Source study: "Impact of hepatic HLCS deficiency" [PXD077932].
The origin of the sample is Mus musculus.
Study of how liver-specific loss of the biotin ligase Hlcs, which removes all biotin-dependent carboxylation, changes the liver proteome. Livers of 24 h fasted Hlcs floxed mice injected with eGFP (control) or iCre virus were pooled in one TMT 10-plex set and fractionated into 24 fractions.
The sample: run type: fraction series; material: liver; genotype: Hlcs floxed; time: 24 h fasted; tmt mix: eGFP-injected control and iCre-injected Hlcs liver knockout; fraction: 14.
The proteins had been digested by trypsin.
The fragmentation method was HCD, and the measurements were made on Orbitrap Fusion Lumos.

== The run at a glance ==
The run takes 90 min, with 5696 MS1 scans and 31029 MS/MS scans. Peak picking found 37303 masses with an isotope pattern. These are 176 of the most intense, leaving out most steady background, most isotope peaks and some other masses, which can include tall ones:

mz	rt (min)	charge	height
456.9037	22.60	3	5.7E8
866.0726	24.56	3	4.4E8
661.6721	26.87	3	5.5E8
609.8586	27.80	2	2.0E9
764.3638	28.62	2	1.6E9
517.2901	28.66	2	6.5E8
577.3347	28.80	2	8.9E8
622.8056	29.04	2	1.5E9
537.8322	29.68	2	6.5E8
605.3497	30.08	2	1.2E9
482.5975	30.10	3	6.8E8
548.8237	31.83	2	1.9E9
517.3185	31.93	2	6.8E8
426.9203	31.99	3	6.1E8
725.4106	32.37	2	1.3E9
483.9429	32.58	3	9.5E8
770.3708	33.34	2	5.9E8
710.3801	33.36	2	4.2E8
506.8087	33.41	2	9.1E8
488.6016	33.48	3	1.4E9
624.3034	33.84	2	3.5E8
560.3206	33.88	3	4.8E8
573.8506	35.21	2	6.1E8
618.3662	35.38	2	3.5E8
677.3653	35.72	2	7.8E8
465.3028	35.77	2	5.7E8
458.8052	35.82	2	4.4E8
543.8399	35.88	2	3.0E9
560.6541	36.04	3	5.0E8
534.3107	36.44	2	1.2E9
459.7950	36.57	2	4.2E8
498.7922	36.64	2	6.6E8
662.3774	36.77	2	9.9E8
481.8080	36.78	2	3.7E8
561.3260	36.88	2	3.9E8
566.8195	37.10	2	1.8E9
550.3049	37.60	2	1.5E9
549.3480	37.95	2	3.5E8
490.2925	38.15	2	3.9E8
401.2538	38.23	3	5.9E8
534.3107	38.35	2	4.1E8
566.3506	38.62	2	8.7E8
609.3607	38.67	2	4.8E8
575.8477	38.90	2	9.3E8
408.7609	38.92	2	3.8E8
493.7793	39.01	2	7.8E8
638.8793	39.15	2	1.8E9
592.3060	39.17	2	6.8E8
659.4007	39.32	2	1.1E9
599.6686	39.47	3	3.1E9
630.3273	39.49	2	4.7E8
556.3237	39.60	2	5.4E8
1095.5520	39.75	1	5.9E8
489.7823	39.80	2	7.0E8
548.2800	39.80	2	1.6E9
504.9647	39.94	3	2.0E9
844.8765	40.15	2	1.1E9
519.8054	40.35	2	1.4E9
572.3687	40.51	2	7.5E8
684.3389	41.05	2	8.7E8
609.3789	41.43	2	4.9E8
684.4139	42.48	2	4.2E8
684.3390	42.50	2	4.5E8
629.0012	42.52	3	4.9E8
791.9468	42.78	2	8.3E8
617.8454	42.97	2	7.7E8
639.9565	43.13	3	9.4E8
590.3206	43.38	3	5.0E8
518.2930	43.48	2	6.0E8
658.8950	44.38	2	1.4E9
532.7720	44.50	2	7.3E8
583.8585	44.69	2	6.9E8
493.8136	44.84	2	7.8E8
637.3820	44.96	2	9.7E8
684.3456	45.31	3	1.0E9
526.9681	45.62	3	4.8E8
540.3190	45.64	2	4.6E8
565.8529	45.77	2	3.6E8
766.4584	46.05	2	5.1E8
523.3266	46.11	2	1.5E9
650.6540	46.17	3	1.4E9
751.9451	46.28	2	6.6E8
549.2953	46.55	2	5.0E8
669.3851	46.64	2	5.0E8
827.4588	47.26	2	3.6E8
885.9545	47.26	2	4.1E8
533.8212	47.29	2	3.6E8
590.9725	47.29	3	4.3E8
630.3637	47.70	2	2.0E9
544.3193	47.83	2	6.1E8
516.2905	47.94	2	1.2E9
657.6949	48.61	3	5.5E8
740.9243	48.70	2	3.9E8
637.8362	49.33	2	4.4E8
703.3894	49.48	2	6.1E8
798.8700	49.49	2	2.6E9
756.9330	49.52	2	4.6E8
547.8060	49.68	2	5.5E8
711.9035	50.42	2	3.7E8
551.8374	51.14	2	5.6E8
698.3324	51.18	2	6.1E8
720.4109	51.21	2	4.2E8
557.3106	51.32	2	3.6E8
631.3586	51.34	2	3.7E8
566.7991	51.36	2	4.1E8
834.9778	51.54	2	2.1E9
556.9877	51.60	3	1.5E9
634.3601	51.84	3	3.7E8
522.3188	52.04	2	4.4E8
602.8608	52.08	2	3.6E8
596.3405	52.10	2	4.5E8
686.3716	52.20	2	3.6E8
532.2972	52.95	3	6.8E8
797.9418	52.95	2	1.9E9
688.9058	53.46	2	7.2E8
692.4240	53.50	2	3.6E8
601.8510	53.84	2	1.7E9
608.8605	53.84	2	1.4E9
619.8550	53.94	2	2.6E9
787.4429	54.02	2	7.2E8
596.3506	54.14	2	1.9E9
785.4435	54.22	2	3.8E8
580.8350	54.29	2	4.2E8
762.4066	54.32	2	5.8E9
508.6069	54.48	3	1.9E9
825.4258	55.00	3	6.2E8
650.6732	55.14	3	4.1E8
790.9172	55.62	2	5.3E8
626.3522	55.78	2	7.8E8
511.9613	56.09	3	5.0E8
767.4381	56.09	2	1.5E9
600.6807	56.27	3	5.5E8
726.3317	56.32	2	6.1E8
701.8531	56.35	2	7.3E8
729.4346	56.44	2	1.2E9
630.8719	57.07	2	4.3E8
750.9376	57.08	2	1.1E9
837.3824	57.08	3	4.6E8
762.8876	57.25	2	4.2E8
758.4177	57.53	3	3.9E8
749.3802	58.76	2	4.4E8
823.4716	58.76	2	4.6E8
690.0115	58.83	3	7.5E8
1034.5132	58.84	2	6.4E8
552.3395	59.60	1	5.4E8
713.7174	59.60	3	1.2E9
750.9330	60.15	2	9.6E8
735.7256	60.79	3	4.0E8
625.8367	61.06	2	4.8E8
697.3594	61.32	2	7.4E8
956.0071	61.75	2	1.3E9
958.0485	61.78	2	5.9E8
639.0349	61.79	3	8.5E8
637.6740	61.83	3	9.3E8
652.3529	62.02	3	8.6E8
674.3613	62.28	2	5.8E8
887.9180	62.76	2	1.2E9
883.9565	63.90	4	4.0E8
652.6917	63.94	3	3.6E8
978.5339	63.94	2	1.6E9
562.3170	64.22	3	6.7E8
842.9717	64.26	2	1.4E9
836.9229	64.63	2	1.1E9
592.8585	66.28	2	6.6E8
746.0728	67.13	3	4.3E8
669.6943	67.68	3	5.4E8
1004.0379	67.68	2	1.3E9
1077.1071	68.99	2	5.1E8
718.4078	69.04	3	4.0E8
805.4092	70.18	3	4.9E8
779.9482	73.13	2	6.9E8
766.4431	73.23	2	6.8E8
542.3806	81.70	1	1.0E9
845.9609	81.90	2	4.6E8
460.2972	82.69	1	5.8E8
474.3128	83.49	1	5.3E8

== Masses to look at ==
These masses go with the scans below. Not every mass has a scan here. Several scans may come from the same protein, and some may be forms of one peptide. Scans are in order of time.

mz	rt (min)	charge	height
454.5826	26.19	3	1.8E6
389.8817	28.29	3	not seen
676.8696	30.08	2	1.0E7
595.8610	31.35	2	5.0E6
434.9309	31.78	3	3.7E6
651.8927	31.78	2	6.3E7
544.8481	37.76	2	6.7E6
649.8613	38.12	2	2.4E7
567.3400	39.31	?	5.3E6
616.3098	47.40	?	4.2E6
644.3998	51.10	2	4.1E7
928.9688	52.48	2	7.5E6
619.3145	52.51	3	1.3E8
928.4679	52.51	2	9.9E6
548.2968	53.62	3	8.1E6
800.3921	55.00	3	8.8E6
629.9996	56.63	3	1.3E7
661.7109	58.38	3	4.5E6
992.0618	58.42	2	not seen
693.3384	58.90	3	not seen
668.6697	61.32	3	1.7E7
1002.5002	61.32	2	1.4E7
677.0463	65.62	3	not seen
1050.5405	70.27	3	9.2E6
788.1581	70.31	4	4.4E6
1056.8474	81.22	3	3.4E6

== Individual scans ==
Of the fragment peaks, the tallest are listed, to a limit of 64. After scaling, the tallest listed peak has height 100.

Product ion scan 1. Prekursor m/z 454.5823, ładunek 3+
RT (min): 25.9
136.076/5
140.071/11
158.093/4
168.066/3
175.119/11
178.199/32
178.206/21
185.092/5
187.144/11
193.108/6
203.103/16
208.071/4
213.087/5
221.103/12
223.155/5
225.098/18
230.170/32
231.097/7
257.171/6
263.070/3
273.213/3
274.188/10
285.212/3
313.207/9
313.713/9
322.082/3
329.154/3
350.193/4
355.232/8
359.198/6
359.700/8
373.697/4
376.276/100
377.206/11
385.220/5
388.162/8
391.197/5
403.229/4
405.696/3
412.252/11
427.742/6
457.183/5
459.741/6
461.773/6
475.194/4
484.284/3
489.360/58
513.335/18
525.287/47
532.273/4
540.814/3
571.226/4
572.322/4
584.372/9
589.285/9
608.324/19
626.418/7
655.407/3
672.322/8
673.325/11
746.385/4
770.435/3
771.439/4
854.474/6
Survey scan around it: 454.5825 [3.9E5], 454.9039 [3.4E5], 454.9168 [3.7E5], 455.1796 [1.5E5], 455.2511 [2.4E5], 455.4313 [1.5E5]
What each peak is: y1 376.276; y2 489.360; b3-CH4SO 525.287; whole tag 230.170; b1 377.206; b3 589.285; y3^2 313.713; b4-CH4SO 672.322; y3 626.418
Sequence: [TMT6plex]-M[Oxidation]PDM[Oxidation]HIK[TMT6plex]
Match probability: 0.99
Alternative assignments: none close
Protein: AHNAK nucleoprotein (Ahnak, E9Q616)

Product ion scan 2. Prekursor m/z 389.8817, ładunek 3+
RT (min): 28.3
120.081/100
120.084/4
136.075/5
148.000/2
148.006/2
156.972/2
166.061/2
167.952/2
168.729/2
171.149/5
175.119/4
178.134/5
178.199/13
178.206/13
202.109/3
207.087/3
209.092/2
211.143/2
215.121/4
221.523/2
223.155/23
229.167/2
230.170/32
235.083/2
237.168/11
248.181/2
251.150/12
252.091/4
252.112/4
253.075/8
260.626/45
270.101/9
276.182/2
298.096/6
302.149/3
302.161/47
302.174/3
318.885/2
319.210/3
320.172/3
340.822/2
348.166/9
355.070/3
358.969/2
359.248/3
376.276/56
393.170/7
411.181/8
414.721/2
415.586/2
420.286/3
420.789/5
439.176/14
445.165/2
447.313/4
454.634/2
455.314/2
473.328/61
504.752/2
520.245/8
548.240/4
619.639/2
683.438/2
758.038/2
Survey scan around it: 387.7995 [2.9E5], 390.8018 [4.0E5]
What each peak is: immonium F 120.081; y2 473.328; y1 376.276; whole tag 230.170; a2 223.155; b2 251.150; y2^2 237.168; internal-C[Carbamidomethyl]H-CO 270.101; a4 520.245; b3 411.181; b3-H2O 393.170; internal-C[Carbamidomethyl]H 298.096; b4 548.240; y1-NH3 359.248; y2-H2O 455.314; internal-C[Carbamidomethyl]HF 445.165
Sequence: HIC[Carbamidomethyl]HFPK[TMT6plex]
Match probability: 0.95
Alternative assignments: none close
Protein: Dipeptidyl peptidase 4 (Dpp4, P28843)

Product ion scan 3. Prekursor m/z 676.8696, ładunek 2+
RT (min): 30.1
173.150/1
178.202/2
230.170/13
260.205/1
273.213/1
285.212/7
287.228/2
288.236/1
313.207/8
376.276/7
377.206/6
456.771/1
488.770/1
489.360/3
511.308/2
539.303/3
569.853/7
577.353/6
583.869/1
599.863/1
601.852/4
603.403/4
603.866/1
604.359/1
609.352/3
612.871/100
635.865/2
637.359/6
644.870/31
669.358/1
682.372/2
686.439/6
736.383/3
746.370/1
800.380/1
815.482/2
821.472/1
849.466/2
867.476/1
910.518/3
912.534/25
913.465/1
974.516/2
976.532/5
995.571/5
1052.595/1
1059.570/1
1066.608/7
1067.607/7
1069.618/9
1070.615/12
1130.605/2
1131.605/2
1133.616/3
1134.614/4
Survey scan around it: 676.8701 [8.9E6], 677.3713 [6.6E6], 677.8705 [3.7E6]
What each peak is: prec-CH4SO^2 644.870; y6-CH4SO 912.534; whole tag 230.170; y1 376.276; b1 377.206; y4-CH4SO 686.439; y6 976.532; y3 603.403; b3-CH4SO 539.303; y2 489.360; y5-CH4SO 815.482; b5-CH4SO 800.380; b6-CH4SO 913.465; y6^2 488.770; y6-CH4SO^2 456.771
Sequence: [TMT6plex]-M[Oxidation]PEM[Oxidation]NIK[TMT6plex]
Match probability: 0.90
Alternative assignments: none close
Protein: AHNAK nucleoprotein (Ahnak, E9Q616)

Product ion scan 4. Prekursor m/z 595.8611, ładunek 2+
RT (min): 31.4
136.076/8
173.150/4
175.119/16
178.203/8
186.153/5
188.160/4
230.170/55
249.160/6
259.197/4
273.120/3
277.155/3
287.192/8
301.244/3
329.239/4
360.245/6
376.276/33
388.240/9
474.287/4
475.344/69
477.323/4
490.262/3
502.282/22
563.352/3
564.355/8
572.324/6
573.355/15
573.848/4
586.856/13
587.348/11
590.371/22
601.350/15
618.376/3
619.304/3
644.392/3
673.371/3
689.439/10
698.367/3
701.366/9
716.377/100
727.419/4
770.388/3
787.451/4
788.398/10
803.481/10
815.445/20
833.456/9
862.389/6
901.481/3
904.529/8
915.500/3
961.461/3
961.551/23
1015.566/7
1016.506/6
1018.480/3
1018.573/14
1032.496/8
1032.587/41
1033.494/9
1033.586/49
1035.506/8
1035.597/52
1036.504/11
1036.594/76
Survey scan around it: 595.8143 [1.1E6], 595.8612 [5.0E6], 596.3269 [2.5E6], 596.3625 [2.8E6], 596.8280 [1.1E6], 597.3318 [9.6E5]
What each peak is: b5 716.377; y2 475.344; whole tag 230.170; y1 376.276; y3 590.371; b3 502.282; b6 815.445; b4 601.350; a4 573.355; prec-H2O^2 586.856; prec-NH3^2 587.348; y4 689.439; y5 803.481; b2 388.240; y6 904.529; b1 287.192; a2 360.245; a3 474.287; a6 787.451; a1 259.197; b5-H2O 698.367
Sequence: [TMT6plex]-GTNVDVK[TMT6plex]
Match probability: 0.99
Alternative assignments: none close
Protein: AHNAK nucleoprotein (Ahnak, E9Q616)
Apparently also in the isolation window: [TMT6plex]-VNEESLDR (2+), giving y1 175.119; y4 490.262; b3 572.324; y5 619.304; b4 701.366; b5 788.398; y7 862.389; b6 901.481; b7 1016.506

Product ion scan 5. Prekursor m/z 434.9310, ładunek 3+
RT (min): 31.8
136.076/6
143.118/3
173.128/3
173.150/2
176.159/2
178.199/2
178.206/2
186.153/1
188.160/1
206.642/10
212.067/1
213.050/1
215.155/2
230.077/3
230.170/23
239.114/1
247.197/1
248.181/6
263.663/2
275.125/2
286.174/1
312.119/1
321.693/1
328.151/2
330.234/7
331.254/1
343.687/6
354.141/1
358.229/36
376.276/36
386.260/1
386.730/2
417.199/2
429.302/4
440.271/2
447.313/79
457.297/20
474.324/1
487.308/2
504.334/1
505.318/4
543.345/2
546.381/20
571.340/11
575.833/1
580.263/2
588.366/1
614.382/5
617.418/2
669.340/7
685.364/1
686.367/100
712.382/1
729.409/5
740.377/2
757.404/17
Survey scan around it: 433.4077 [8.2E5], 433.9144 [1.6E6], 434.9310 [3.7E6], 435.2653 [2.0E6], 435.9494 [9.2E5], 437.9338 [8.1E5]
What each peak is: b4 686.367; y2 447.313; y1 376.276; b1 358.229; whole tag 230.170; b2 457.297; y3 546.381; b5 757.404; b3 571.340; b4-NH3 669.340; a1 330.234; a5 729.409; a2 429.302; internal-ND 230.077; b2-NH3 440.271; b5-NH3 740.377; a3 543.345; y4 617.418
Sequence: [TMT6plex]-QVNDAVAK[TMT6plex]
Match probability: 0.99
Alternative assignments: none close
Protein: Succinate-semialdehyde dehydrogenase, mitochondrial (Aldh5a1, Q8BWF0)

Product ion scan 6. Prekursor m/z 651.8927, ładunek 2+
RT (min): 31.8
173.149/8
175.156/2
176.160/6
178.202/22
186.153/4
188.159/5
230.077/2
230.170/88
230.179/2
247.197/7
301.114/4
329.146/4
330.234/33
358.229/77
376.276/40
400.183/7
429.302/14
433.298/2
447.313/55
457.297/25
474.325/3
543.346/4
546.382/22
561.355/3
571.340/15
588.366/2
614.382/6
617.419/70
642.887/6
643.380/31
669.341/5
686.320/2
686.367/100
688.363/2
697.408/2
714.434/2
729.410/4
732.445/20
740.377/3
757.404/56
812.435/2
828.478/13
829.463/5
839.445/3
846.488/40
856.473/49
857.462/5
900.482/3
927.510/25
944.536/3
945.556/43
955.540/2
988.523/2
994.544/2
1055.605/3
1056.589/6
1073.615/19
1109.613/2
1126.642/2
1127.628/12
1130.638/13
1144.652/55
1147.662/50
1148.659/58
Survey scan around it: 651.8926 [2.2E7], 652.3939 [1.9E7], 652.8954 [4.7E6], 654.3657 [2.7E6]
The same neutral mass as scan 5, in a different charge state and at about the same time. Shared peaks include that scan's b2, b3, b4, b5, y1, y2, y3 and y4.
What each peak is: b4 686.367; whole tag 230.170; b1 358.229; y4 617.419; b5 757.404; y2 447.313; b6 856.473; y7 945.556; y1 376.276; y6 846.488; a1 330.234; prec-NH3^2 643.380; b7 927.510; b2 457.297; y3 546.382; y5 732.445; b3 571.340; a2 429.302; y6-H2O 828.478; internal-VNDA 400.183; prec-H2O^2 642.887; y6-NH3 829.463; b4-NH3 669.341; a5 729.410; a3 543.346; internal-NDA 301.114; internal-VND 329.146; b5-NH3 740.377; b6-NH3 839.445; internal-ND 230.077; y5-H2O 714.434
Sequence: [TMT6plex]-QVNDAVAK[TMT6plex]
Match probability: 0.99
Alternative assignments: none close
Protein: Succinate-semialdehyde dehydrogenase, mitochondrial (Aldh5a1, Q8BWF0)

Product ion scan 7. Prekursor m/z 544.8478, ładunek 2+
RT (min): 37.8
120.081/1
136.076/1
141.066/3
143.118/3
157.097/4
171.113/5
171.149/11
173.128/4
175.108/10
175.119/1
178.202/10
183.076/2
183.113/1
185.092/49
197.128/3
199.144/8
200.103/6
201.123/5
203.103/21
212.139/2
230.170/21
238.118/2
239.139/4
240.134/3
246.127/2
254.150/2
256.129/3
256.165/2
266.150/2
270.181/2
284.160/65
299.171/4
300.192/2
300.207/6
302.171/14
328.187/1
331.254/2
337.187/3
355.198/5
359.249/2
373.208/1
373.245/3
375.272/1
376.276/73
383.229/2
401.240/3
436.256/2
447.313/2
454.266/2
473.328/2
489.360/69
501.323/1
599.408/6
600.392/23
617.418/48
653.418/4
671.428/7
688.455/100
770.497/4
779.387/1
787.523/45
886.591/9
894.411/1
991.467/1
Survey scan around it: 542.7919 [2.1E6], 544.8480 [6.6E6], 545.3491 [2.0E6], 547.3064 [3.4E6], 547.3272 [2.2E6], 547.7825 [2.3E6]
What each peak is: y4 688.455; y1 376.276; y2 489.360; b3-H2O 284.160; b2-H2O 185.092; y3 617.418; y5 787.523; y3-NH3 600.392; whole tag 230.170; b2 203.103; b3 302.171; internal-VV-CO 171.149; a2 175.108; y6 886.591; internal-VV 199.144; y4-NH3 671.428; internal-AQ 200.103; y3-H2O 599.408; internal-TV 201.123; internal-VA 171.113; internal-VAQ 299.171; y5-NH3 770.497; internal-TV-CO 173.128; b4 401.240; internal-VA-CO 143.118; a4 373.245; internal-TVV 300.192; b5-H2O 454.266; internal-VVA 270.181; b4-H2O 383.229; y1-NH3 359.249; internal-TV-H2O 183.113
Sequence: TTVVAQLK[TMT6plex]
Match probability: 0.99
Alternative assignments: none close
Protein: Eukaryotic translation initiation factor 3 subunit E (Eif3e, P60229)

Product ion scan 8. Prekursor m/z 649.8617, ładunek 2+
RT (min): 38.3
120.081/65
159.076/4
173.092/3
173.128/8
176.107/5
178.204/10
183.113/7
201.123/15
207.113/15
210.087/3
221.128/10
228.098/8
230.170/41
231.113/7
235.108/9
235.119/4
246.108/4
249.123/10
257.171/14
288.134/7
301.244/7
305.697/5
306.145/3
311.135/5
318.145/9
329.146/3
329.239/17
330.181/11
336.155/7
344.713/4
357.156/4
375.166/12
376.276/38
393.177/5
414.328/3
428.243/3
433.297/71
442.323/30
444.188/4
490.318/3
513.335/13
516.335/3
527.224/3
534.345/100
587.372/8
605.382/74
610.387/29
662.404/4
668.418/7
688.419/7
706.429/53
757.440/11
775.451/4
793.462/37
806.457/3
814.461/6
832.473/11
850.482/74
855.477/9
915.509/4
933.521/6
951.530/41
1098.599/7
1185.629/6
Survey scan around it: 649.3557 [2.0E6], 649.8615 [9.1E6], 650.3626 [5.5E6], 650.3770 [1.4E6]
What each peak is: y3 534.345; y4 605.382; y7 850.482; y2 433.297; immonium F 120.081; y5 706.429; whole tag 230.170; y8 951.530; y1 376.276; y6 793.462; internal-SF-CO 207.113; b2 201.123; y7-H2O 832.473; b3-H2O 330.181; internal-FT 249.123; internal-FT-CO 221.128; internal-SF 235.108; internal-SFT-H2O 318.145; a2 173.128; y4-H2O 587.372; internal-TGS-H2O 228.098; y5-H2O 688.419; y9 1098.599; internal-FTG-H2O 288.134; internal-SFT 336.155; b2-H2O 183.113; internal-FT-H2O 231.113; y8-H2O 933.521; y10 1185.629; internal-SFTG 393.177; y5-H2O^2 344.713; internal-TG 159.076; internal-TGS 246.108; y6-H2O 775.451; internal-FTG 306.145; y3-H2O 516.335; internal-TA 173.092
Sequence: ISFTGSTATGK[TMT6plex]
Match probability: 0.99
Alternative assignments: none close
Protein: Succinate-semialdehyde dehydrogenase, mitochondrial (Aldh5a1, Q8BWF0)

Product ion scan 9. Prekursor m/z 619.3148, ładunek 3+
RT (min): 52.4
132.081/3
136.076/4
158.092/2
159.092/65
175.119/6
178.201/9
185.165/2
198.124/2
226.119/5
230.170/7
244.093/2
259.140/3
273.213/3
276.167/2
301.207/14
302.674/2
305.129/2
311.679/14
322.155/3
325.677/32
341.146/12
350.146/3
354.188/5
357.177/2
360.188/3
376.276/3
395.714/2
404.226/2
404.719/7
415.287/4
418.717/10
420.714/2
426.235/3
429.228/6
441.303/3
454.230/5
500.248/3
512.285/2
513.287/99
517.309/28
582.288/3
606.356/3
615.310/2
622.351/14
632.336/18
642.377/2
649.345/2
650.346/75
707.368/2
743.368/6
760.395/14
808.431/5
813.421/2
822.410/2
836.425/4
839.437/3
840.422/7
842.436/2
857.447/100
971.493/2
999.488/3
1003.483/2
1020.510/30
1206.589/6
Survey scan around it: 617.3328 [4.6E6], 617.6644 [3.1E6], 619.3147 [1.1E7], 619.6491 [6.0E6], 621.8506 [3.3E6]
What each peak is: y7 857.447; b3 513.287; b4 650.346; immonium W 159.092; b4^2 325.677; y8 1020.510; y4 517.309; y5 632.336; b1 301.207; y6 760.395; a4 622.351; internal-PQD 341.146; b5^2 418.717; y7-NH3 840.422; whole tag 230.170; y9 1206.589; y7^2 429.228; y1 175.119; y6-NH3 743.368; a5 808.431; internal-PQ 226.119; internal-PQDL 454.230; b5 836.425; immonium Y 136.076; a1 273.213; internal-PDH 350.146; internal-PQDLQ 582.288; b6^2 500.248; y7-H2O 839.437; b6 999.488; y2-NH3 259.140; y3 404.226; y8-NH3 1003.483; y2 276.167; internal-PQ-CO 198.124; y5-NH3 615.310; y7-NH3^2 420.714; y1-NH3 158.092; internal-QD 244.093; a6 971.493; internal-QDL 357.177
Sequence: [TMT6plex]-APDHWYPQDLQTR
Match probability: 0.99
Alternative assignments: none close
Protein: glutathione transferase (Gm20441, G3UYJ7)

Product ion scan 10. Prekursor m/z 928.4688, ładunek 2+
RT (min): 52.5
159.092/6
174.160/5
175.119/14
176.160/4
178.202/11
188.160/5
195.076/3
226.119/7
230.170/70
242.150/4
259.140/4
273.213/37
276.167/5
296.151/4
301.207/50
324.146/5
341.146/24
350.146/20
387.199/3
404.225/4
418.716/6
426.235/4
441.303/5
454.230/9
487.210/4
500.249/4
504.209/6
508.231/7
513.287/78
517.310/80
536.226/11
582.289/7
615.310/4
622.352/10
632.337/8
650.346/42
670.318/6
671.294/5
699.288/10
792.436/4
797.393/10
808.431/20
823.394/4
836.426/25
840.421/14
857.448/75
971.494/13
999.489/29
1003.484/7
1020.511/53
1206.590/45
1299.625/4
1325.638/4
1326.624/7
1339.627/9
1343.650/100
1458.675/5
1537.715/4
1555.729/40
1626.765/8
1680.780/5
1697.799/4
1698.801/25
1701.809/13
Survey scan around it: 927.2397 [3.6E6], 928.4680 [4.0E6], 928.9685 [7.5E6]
Same neutral mass as scan 9, at another charge and at about the same time. The peaks in common include scan 9's y1, y2, y3, y4, y5, y7, y8 and y9.
What each peak is: y10 1343.650; y4 517.310; b3 513.287; y7 857.448; whole tag 230.170; y8 1020.511; b1 301.207; y9 1206.590; b4 650.346; y12 1555.729; a1 273.213; b6 999.489; b5 836.426; internal-PQD 341.146; a5 808.431; internal-PDH 350.146; y1 175.119; y7-NH3 840.421; a6 971.494; internal-PDHW 536.226; internal-PDHWY 699.288; a4 622.352; internal-PQDL 454.230; b9 1339.627; y5 632.337; y10-NH3 1326.624; internal-PQ 226.119; internal-PQDLQ 582.289; y8-NH3 1003.484; immonium W 159.092; internal-YPQD 504.209; b9^2 670.318; internal-HW 324.146; y11 1458.675; y2 276.167; internal-HW-CO 296.151; y3 404.225; y5-NH3 615.310; y10-H2O 1325.638; internal-HWY 487.210; internal-LQ 242.150; b6^2 500.249; y12-H2O 1537.715; y2-NH3 259.140; y3-NH3 387.199
Sequence: [TMT6plex]-APDHWYPQDLQTR
Match probability: 0.99
Alternative assignments: none close
Protein: glutathione transferase (Gm20441, G3UYJ7)

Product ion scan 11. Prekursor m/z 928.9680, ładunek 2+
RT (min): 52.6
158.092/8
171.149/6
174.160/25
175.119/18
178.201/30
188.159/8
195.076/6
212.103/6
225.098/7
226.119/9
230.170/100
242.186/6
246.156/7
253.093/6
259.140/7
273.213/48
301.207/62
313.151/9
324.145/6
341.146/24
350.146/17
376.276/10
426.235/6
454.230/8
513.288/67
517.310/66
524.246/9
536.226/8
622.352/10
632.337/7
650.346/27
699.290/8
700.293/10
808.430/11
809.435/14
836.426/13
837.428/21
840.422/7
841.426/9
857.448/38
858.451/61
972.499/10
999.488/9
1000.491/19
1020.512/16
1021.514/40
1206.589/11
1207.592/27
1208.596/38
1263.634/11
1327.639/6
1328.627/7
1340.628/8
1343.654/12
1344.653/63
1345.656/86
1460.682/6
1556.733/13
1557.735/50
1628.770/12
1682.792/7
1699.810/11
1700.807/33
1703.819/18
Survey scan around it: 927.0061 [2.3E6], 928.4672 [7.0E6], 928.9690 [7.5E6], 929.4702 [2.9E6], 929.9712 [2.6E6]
What each peak is: whole tag 230.170; y10 13C2 1345.656; b3 513.288; y4 517.310; y10 13C 1344.653; b1 301.207; y7 13C 858.451; a1 273.213; y8 13C 1021.514; y7 857.448; y9 13C2 1208.596; b4 650.346; y9 13C 1207.592; internal-PQD 341.146; b5 13C 837.428; b6 13C 1000.491; y1 175.119; internal-PDH 350.146; y8 1020.512; a5 13C 809.435; b5 836.426; y10 1343.654; a5 808.430; y9 1206.589; a4 622.352; internal-PDHWY 13C 700.293; y7-NH3 13C 841.426; b6 999.488; internal-PDHWY 699.290; internal-PQDL 454.230; internal-PDHW 536.226; y1-NH3 158.092; y7-NH3 840.422; y2-NH3 259.140; y5 632.337
Sequence: [TMT6plex]-APDHWYPQDLQTR via the M+1 peak
Match probability: 0.99
Alternative assignments: none close
Protein: glutathione transferase (Gm20441, G3UYJ7)

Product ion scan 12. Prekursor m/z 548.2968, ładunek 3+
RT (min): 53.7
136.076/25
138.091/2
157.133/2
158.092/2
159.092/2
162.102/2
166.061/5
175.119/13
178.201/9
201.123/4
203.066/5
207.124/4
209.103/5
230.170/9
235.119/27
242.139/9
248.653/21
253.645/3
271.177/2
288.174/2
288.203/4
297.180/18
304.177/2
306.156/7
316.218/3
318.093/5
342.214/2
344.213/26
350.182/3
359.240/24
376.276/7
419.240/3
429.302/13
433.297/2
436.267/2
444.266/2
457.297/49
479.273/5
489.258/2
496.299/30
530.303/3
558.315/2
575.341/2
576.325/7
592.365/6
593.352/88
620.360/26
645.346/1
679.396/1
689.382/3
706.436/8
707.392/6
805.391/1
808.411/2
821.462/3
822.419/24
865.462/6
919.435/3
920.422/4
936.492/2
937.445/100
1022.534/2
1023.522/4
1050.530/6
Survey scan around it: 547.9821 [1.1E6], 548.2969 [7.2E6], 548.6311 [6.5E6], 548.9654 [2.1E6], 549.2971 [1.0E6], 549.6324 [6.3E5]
What each peak is: b6 937.445; y5 593.352; b2 457.297; y4 496.299; internal-PH 235.119; b3 620.360; b1 344.213; immonium Y 136.076; b5 822.419; y3 359.240; y4^2 248.653; y5^2 297.180; a2 429.302; y1 175.119; whole tag 230.170; y6 706.436; y5-NH3 576.325; internal-PHA 306.156; b4 707.392; a3 592.365; b7 1050.530; internal-HA 209.103; y4-NH3 479.273; internal-SD 203.066; internal-SDD 318.093; y9 1023.522; internal-PH-CO 207.124; b6-NH3 920.422; y2 288.203; b4-H2O 689.382; internal-IPHA 419.240; b6-H2O 919.435; a1 316.218; y7 821.462; a7 1022.534; y8 936.492; y3-NH3 342.214; y1-NH3 158.092; y2-NH3 271.177; a4 679.396; b5-NH3 805.391
Sequence: [TMT6plex]-NLYSDDIPHALR
Match probability: 0.99
Alternative assignments: none close
Protein: Eukaryotic translation initiation factor 3 subunit E (Eif3e, P60229)

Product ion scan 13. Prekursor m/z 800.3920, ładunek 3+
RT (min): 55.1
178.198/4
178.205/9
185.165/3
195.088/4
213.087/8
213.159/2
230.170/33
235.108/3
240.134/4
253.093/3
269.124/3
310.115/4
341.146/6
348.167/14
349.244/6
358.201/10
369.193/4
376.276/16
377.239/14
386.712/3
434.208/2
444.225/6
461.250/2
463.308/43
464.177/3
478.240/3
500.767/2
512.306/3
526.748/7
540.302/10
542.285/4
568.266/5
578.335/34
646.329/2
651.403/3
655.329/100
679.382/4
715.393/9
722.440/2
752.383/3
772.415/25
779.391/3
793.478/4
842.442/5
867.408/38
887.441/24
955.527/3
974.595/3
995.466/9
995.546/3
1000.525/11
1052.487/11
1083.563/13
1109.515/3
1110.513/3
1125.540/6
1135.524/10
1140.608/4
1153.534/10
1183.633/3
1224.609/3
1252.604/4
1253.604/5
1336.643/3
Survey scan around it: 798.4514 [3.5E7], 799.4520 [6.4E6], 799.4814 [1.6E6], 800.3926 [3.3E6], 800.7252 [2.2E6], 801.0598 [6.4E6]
What each peak is: b3 655.329; y2 463.308; b5 867.408; y3 578.335; whole tag 230.170; y5 772.415; y6 887.441; y1 376.276; b1 377.239; y8-CH4SO 1083.563; y7 1000.525; b7 1052.487; y4^2 358.201; b8 1153.534; b2 540.302; b8-H2O 1135.524; b6 995.466; y4 715.393; internal-DP 213.087; a1 349.244; internal-PDQ 341.146; y6^2 444.225; a8 1125.540; b9 13C 1253.604; b9 1252.604; internal-GH 195.088; internal-DGH 310.115; y5^2 386.712; a9 1224.609; a2 512.306; b4 752.383; internal-HD 253.093; y7^2 500.767
Sequence: [TMT6plex]-FYDPDQGTVM[Oxidation]IDGHDSK[TMT6plex]
Match probability: 0.99
Alternative assignments: none close
Protein: Bile salt export pump (Abcb11, Q9QY30)

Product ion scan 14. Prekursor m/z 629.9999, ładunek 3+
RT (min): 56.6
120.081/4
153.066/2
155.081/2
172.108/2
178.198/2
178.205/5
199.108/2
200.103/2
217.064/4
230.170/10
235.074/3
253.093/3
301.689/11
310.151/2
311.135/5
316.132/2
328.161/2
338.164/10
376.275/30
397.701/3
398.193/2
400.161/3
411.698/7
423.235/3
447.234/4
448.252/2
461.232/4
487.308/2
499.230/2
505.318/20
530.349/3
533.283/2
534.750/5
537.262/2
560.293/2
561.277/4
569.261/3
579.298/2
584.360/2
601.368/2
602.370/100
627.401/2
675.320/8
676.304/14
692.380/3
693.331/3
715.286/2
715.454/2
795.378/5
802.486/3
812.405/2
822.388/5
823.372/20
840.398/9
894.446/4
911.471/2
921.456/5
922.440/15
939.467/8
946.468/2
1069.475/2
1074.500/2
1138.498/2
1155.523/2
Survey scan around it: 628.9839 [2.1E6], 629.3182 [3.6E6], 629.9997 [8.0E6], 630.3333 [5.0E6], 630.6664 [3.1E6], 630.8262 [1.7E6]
What each peak is: y3 602.370; y1 376.275; b7-NH3 823.372; y2 505.318; b8-NH3 922.440; b6-NH3 676.304; y3^2 301.689; whole tag 230.170; b6-H2O^2 338.164; b7 840.398; b8 939.467; b6-H2O 675.320; b7-H2O^2 411.698; b7-H2O 822.388; b9-H2O^2 534.750; b8-H2O 921.456; b3-NH3 311.135; b8-H2O^2 461.232; internal-M[Oxidation]S-H2O 217.064; immonium F 120.081; b5-NH3 561.277; internal-M[Oxidation]S 235.074; b6 693.331; internal-HD 253.093; y5 802.486; internal-HDF 400.161; b4-H2O 423.235; b3 328.161; b9-NH3 1069.475; b3-H2O 310.151; y3-H2O 584.360; a2 172.108; b10-H2O 1155.523; y2-H2O 487.308; internal-HDFV 499.230; y4 715.454; a7 812.405; b5-H2O 560.293; a8 911.471; b2 200.103
Sequence: QAQLHDFVM[Oxidation]SLPEK[TMT6plex]
Match probability: 0.99
Alternative assignments: none close
Protein: Bile salt export pump (Abcb11, Q9QY30)

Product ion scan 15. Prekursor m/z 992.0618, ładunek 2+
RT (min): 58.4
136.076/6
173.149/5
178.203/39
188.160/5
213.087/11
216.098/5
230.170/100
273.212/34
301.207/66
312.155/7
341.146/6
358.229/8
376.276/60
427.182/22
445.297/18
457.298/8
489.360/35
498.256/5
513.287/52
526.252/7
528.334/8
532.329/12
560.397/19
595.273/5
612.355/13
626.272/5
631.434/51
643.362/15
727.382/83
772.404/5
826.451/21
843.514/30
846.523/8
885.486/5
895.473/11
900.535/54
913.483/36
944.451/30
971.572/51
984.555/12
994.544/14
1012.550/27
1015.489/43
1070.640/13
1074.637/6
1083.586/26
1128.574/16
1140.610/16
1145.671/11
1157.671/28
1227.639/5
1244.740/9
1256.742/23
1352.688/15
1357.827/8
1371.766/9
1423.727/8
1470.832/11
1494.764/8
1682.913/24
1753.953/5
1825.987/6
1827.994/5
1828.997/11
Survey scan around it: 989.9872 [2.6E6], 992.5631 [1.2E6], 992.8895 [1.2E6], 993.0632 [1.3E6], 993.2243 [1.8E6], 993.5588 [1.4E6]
What each peak is: whole tag 230.170; b5 727.382; b1 301.207; y1 376.276; y7 900.535; b3 513.287; y4 631.434; y8 971.572; b7 913.483; y2 489.360; a1 273.212; y6 843.514; y10 1157.671; b8 1012.550; b9 1083.586; y15 1682.913; y11 1256.742; internal-PDVD 427.182; b6 826.451; y3 560.397; b10 1140.610; b12 1352.688; b8-H2O 994.544; y9 1070.640; b4 612.355; a8 984.555; b7-H2O 895.473; y13 1470.832; internal-PD 213.087; y12 1371.766; b14 1494.764; b13 1423.727; internal-PDV 312.155; internal-PDVDV 526.252; internal-AGPD 341.146; a7 885.486
Sequence: [TMT6plex]-APDVDVSVAGPDAALK[TMT6plex]
Match probability: 0.99
Alternative assignments: none close
Protein: AHNAK nucleoprotein (Ahnak, E9Q616)

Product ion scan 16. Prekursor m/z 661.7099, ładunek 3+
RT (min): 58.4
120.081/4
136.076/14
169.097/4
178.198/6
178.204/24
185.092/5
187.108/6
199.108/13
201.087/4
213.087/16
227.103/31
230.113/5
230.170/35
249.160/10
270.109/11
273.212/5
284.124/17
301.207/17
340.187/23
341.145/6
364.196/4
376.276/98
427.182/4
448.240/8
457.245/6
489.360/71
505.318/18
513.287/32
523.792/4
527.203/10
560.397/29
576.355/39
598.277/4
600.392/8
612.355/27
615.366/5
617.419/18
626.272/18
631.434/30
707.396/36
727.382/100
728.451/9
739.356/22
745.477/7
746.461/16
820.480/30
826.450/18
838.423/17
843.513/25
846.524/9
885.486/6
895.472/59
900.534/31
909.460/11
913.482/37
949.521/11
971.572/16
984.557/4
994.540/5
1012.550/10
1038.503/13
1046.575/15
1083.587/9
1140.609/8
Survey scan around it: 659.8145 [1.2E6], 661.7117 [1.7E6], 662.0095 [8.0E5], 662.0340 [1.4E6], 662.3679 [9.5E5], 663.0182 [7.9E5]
Same neutral mass as scan 15, at another charge and at about the same time. The peaks in common include scan 15's b10, y1, y2, y3, y4, y6, y7 and y8.
What each peak is: b5 727.382; y1 376.276; y2 489.360; b7-H2O 895.472; b7 913.482; whole tag 230.170; b3 513.287; y7 900.534; y4 631.434; y3 560.397; b4 612.355; y6 843.513; b6 826.450; b1 301.207; internal-PDA 284.124; internal-PD 213.087; y5 746.461; y8 971.572; internal-GPD 270.109; b8 1012.550; y5-H2O 728.451; b9 1083.587; b10 1140.609; internal-AGPD 341.145; internal-VS 187.108; a7 885.486; internal-PD-CO 185.092; b8-H2O 994.540; a1 273.212; internal-PDVD 427.182; a8 984.557; internal-VS-H2O 169.097
Sequence: [TMT6plex]-APDVDVSVAGPDAALK[TMT6plex]
Match probability: 0.99
Alternative assignments: none close
Protein: AHNAK nucleoprotein (Ahnak, E9Q616)

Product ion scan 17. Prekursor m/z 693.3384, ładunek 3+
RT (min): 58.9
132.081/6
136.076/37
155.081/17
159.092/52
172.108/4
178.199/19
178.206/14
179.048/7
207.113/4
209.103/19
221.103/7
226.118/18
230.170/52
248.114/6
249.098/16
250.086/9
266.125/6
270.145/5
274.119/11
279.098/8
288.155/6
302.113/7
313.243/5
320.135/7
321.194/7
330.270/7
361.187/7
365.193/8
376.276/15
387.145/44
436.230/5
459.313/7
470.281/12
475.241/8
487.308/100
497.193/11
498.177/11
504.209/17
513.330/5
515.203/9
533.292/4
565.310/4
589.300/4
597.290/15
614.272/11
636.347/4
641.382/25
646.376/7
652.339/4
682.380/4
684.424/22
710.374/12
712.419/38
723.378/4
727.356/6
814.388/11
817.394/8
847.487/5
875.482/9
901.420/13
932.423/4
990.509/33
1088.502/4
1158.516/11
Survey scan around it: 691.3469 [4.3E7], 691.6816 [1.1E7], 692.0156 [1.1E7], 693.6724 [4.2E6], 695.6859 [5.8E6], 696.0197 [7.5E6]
What each peak is: whole tag 230.170; immonium Y 136.076; b3 597.290; b4 710.374; y9 1158.516; y6 817.394; y3 475.241; b4-CH4SO 646.376; y7 932.423; b3-CH4SO 533.292; a4 682.380
Sequence: [TMT6plex]-YM[Oxidation]GLPIPEDNLDHYR
Match probability: 0.35
Alternative assignments: none close
Protein: Dipeptidyl peptidase 4 (Dpp4, P28843), if the peptide is right

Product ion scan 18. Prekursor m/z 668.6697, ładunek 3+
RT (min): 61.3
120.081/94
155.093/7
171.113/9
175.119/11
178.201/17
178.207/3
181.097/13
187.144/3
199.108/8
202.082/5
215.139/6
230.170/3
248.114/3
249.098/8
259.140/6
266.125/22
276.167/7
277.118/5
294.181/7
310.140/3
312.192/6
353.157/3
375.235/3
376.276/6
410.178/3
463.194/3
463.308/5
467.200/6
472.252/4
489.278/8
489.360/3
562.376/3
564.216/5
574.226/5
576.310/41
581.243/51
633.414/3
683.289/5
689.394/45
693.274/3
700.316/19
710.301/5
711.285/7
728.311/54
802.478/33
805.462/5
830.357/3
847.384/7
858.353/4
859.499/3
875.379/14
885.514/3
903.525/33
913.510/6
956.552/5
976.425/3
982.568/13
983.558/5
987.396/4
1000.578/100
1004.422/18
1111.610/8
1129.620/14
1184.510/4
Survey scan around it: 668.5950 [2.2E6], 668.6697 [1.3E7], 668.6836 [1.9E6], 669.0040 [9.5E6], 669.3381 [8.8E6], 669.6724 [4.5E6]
What each peak is: y9 1000.578; immonium F 120.081; b7 728.311; b6 581.243; y6 689.394; y5 576.310; y8 903.525; y7 802.478; b2 266.125; a7 700.316; b9 1004.422; b8 875.379; y10 1129.620; internal-PT-H2O 181.097; y9-H2O 982.568; y1 175.119; internal-PT-CO 171.113; internal-PT 199.108; b2-NH3 249.098; y4 489.278; y10-H2O 1111.610; internal-PTL-H2O 294.181; y2 276.167; b7-NH3 711.285; a8 847.384; internal-PTL 312.192; b5 467.200; internal-TL 215.139; y2-NH3 259.140; internal-SN 202.082; b7-H2O 710.301; b6-NH3 564.216; internal-FE 277.118; y9-NH3 983.558; b11-H2O 1184.510; b8-NH3 858.353; b9-NH3 987.396; y4-NH3 472.252; b2-H2O 248.114; internal-TL-CO 187.144; b3 353.157; a9 976.425; y3 375.235; b4 410.178; y8-H2O 885.514
Sequence: HQSGGNFFEPTLLSNVTR
Match probability: 0.99
Alternative assignments: none close
Protein: Succinate-semialdehyde dehydrogenase, mitochondrial (Aldh5a1, Q8BWF0)

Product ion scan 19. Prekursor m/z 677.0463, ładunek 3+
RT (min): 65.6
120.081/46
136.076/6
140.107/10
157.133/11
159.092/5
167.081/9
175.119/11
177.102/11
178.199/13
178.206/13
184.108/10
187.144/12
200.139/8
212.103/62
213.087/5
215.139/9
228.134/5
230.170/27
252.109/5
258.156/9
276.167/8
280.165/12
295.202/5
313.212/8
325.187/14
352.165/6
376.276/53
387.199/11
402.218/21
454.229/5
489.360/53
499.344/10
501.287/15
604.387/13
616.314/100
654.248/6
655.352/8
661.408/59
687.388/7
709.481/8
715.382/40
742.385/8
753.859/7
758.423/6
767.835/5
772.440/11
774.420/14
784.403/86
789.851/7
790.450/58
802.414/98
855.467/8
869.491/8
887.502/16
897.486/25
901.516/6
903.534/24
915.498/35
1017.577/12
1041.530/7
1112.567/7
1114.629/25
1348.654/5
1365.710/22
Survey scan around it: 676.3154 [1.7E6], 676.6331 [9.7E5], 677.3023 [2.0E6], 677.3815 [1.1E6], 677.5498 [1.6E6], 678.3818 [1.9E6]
What each peak is: b4 616.314; b6 802.414; b6-H2O 784.403; internal-PN 212.103; y4 661.408; y5 790.450; y1 376.276; y2 489.360; b5 715.382; b7 915.498; whole tag 230.170; b7-H2O 897.486; y8 1114.629; y6 903.534; b2 402.218; a7 887.502; b3 501.287; a6 774.420; internal-IPN 325.187; y3 604.387; y7 1017.577; y5-H2O 772.440; internal-PN-CO 184.108; internal-NI-CO 200.139; a5 687.388; internal-NI 228.134; internal-PNIE 454.229
Sequence: [TMT6plex]-GDVDVSIPNIEGDLK[TMT6plex]
Match probability: 0.99
Alternative assignments: none close
Protein: AHNAK nucleoprotein (Ahnak, E9Q616)

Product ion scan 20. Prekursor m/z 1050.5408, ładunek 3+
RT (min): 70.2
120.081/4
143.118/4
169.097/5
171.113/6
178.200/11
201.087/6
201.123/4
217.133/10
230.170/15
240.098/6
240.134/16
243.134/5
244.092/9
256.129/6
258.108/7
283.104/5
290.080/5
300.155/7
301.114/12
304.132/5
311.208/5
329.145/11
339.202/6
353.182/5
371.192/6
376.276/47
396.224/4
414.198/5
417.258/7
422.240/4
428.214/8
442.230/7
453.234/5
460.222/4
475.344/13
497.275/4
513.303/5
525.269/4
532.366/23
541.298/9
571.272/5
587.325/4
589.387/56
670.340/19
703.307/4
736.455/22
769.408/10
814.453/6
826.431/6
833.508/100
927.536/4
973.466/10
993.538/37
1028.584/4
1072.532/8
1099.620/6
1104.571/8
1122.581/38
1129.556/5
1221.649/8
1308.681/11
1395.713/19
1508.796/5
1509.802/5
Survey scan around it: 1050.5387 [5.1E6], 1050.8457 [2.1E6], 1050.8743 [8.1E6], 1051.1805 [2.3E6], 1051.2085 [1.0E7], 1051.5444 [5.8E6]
What each peak is: y6 833.508; y4 589.387; y1 376.276; y8 1122.581; y7 993.538; y3 532.366; y5 736.455; y11 1395.713; b6 670.340; whole tag 230.170; y2 475.344; internal-NEG 301.114; y10 1308.681; internal-AEQ 329.145; b7 769.408; b9 973.466; b5 541.298; internal-NE 244.092; b4 428.214; y9 1221.649; b10 1072.532; y8-H2O 1104.571; internal-EQ 258.108; y6^2 417.258; internal-AEQL 442.230; b3 300.155; internal-EQ-H2O 240.098; b8 826.431; internal-EQL 371.192; b2 171.113; internal-AE 201.087; y12 13C 1509.802; b11 1129.556; y12 1508.796; internal-LE 243.134; internal-EC[Carbamidomethyl] 290.080; internal-VGM[Oxidation] 304.132; internal-NEGL 414.198; internal-EQL-H2O 353.182; internal-NEG-H2O 283.104; a5 513.303; internal-IS 201.123; a2 143.118; y7^2 497.275; immonium F 120.081
Sequence: VAEQLEVGM[Oxidation]VGVNEGLISSVEC[Carbamidomethyl]PFGGVK[TMT6plex]
Match probability: 0.99
Alternative assignments: none close
Protein: Succinate-semialdehyde dehydrogenase, mitochondrial (Aldh5a1, Q8BWF0)

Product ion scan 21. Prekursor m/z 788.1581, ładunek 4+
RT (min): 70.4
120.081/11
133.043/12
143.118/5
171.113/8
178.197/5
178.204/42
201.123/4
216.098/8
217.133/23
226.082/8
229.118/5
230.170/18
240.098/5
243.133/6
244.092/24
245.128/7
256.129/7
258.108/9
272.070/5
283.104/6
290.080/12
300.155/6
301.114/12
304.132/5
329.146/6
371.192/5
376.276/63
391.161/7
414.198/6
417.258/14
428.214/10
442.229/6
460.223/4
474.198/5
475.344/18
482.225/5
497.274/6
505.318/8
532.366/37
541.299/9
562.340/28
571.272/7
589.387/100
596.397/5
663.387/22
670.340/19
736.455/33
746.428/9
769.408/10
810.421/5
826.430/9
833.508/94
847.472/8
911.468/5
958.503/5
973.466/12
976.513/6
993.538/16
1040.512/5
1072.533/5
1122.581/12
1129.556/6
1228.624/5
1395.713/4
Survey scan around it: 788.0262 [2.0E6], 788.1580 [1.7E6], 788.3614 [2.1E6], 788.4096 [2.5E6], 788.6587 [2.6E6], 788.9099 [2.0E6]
Same neutral mass as scan 20, in a different charge state and at about the same time. Shared peaks include scan 20's y4, y5, y6, y6^2, y7, y7^2, y8 and y11.
What each peak is: y4 589.387; y6 833.508; y1 376.276; y3 532.366; y5 736.455; internal-NE 244.092; internal-PF-CO 217.133; b6 670.340; y2 475.344; whole tag 230.170; y7 993.538; y6^2 417.258; internal-EC[Carbamidomethyl] 290.080; b9 973.466; y8 1122.581; internal-NEG 301.114; immonium C(cam) 133.043; immonium F 120.081; b7 769.408; b4 428.214; b8 826.430; internal-EQ 258.108; b5 541.299; internal-NE-H2O 226.082; b2 171.113; internal-NE-CO 216.098; internal-PF 245.128; y7^2 497.274; internal-AEQL 442.229; y7-NH3 976.513; b3 300.155; internal-LE 243.133; internal-NEGL 414.198; b11 1129.556; internal-AEQ 329.146; internal-NEG-H2O 283.104; internal-EQ-H2O 240.098; internal-VGM[Oxidation] 304.132; a2 143.118; internal-EV 229.118; b10 1072.533; b12 1228.624; internal-EC[Carbamidomethyl]-H2O 272.070; internal-EQL 371.192; internal-IS 201.123; y11 1395.713
Sequence: VAEQLEVGM[Oxidation]VGVNEGLISSVEC[Carbamidomethyl]PFGGVK[TMT6plex]
Match probability: 0.99
Alternative assignments: none close
Protein: Succinate-semialdehyde dehydrogenase, mitochondrial (Aldh5a1, Q8BWF0)

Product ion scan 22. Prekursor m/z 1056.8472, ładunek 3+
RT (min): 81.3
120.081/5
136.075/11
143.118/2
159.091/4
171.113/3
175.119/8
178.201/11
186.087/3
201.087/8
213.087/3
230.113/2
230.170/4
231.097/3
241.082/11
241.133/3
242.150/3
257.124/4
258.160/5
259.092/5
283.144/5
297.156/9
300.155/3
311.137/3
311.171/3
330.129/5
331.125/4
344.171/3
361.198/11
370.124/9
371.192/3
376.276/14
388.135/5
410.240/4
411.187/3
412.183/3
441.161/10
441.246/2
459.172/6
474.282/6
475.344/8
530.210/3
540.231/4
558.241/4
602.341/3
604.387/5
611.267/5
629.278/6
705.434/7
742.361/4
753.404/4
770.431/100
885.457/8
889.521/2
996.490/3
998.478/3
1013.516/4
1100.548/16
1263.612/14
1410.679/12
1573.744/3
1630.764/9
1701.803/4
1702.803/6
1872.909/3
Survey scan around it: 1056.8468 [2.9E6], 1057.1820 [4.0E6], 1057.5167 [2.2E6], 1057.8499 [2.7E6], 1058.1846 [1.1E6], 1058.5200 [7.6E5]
What each peak is: y6 770.431; y9 1100.548; y10 1263.612; y11 1410.679; b2-H2O 241.082; y2 361.198; immonium Y 136.075; b4-H2O 441.161; y13 1630.764; internal-PAQ 297.156; b3-H2O 370.124; y7 885.457; y1 175.119; internal-EA 201.087; b6 629.278; y3 474.282; y14 13C 1702.803; b4 459.172; internal-EEA 330.129; immonium F 120.081; b2 259.092; b3 388.135; b6-H2O 611.267; internal-YF-CO 283.144; immonium W 159.091; b5-H2O 540.231; y14 1701.803; b7 742.361; b5 558.241; y6-NH3 753.404; y8 1013.516; internal-SQD 331.125; internal-PAQI 410.240; internal-ANA 257.124; a2 231.097; internal-QI 242.150; internal-AN 186.087; y4 602.341; y12 1573.744; internal-EAVA 371.192; internal-EAV 300.155; internal-QDPA 412.183; y2-NH3 344.171; internal-YF 311.137; internal-DP 213.087; y8-NH3 996.490; internal-AV 171.113; b10 998.478; internal-AV-CO 143.118
Sequence: EEEAVAIANAAEVGLAGYFYSQDPAQIWR
Match probability: 0.99
Alternative assignments: none close
Protein: Succinate-semialdehyde dehydrogenase, mitochondrial (Aldh5a1, Q8BWF0)

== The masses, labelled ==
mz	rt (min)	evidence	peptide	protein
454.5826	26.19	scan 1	[TMT6plex]-M[Oxidation]PDM[Oxidation]HIK[TMT6plex]	Ahnak
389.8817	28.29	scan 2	HIC[Carbamidomethyl]HFPK[TMT6plex]	Dpp4
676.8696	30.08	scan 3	[TMT6plex]-M[Oxidation]PEM[Oxidation]NIK[TMT6plex]	Ahnak
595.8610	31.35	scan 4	[TMT6plex]-GTNVDVK[TMT6plex]	Ahnak
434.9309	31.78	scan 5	[TMT6plex]-QVNDAVAK[TMT6plex]	Aldh5a1
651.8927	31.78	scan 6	[TMT6plex]-QVNDAVAK[TMT6plex]	Aldh5a1
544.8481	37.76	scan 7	TTVVAQLK[TMT6plex]	Eif3e
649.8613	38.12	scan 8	ISFTGSTATGK[TMT6plex]	Aldh5a1
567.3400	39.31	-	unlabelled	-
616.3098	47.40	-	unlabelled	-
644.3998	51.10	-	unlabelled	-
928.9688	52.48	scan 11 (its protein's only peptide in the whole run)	[TMT6plex]-APDHWYPQDLQTR via the M+1 peak	glutathione transferase (G3UYJ7) (rests on one peptide)
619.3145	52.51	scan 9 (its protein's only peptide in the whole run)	[TMT6plex]-APDHWYPQDLQTR	glutathione transferase (G3UYJ7) (rests on one peptide)
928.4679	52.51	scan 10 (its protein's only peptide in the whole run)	[TMT6plex]-APDHWYPQDLQTR	glutathione transferase (G3UYJ7) (rests on one peptide)
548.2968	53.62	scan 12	[TMT6plex]-NLYSDDIPHALR	Eif3e
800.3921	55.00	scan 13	[TMT6plex]-FYDPDQGTVM[Oxidation]IDGHDSK[TMT6plex]	Abcb11
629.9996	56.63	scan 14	QAQLHDFVM[Oxidation]SLPEK[TMT6plex]	Abcb11
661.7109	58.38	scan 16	[TMT6plex]-APDVDVSVAGPDAALK[TMT6plex]	Ahnak
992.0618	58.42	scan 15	[TMT6plex]-APDVDVSVAGPDAALK[TMT6plex]	Ahnak
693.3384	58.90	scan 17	[TMT6plex]-YM[Oxidation]GLPIPEDNLDHYR (only a guess)	Dpp4, if the peptide is right
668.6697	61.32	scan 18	HQSGGNFFEPTLLSNVTR	Aldh5a1
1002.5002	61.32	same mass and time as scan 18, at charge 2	HQSGGNFFEPTLLSNVTR	Aldh5a1
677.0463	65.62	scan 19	[TMT6plex]-GDVDVSIPNIEGDLK[TMT6plex]	Ahnak
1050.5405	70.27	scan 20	VAEQLEVGM[Oxidation]VGVNEGLISSVEC[Carbamidomethyl]PFGGVK[TMT6plex]	Aldh5a1
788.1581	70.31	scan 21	VAEQLEVGM[Oxidation]VGVNEGLISSVEC[Carbamidomethyl]PFGGVK[TMT6plex]	Aldh5a1
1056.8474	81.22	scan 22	EEEAVAIANAAEVGLAGYFYSQDPAQIWR	Aldh5a1

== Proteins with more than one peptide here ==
- Scans 1, 3, 4, 15, 16 and 19: 5 peptides of AHNAK nucleoprotein (Ahnak, E9Q616). These scans cover residues 935-941, 1931-1937, 2963-2977, 4227-4233 and 4837-4852 of its 5656 residues.
- Scans 5, 6, 8, 18, 20, 21 and 22: 5 peptides of Succinate-semialdehyde dehydrogenase, mitochondrial (Aldh5a1, Q8BWF0). These scans cover residues 268-278, 383-390, 401-418 and 440-496 of its 523 residues.
- Scans 7 and 12: 2 peptides of Eukaryotic translation initiation factor 3 subunit E (Eif3e, P60229). These scans cover residues 60-71 and 75-82 of its 445 residues.
- Scans 13 and 14: 2 peptides of Bile salt export pump (Abcb11, Q9QY30). These scans cover residues 1129-1145 and 1194-1207 of its 1321 residues.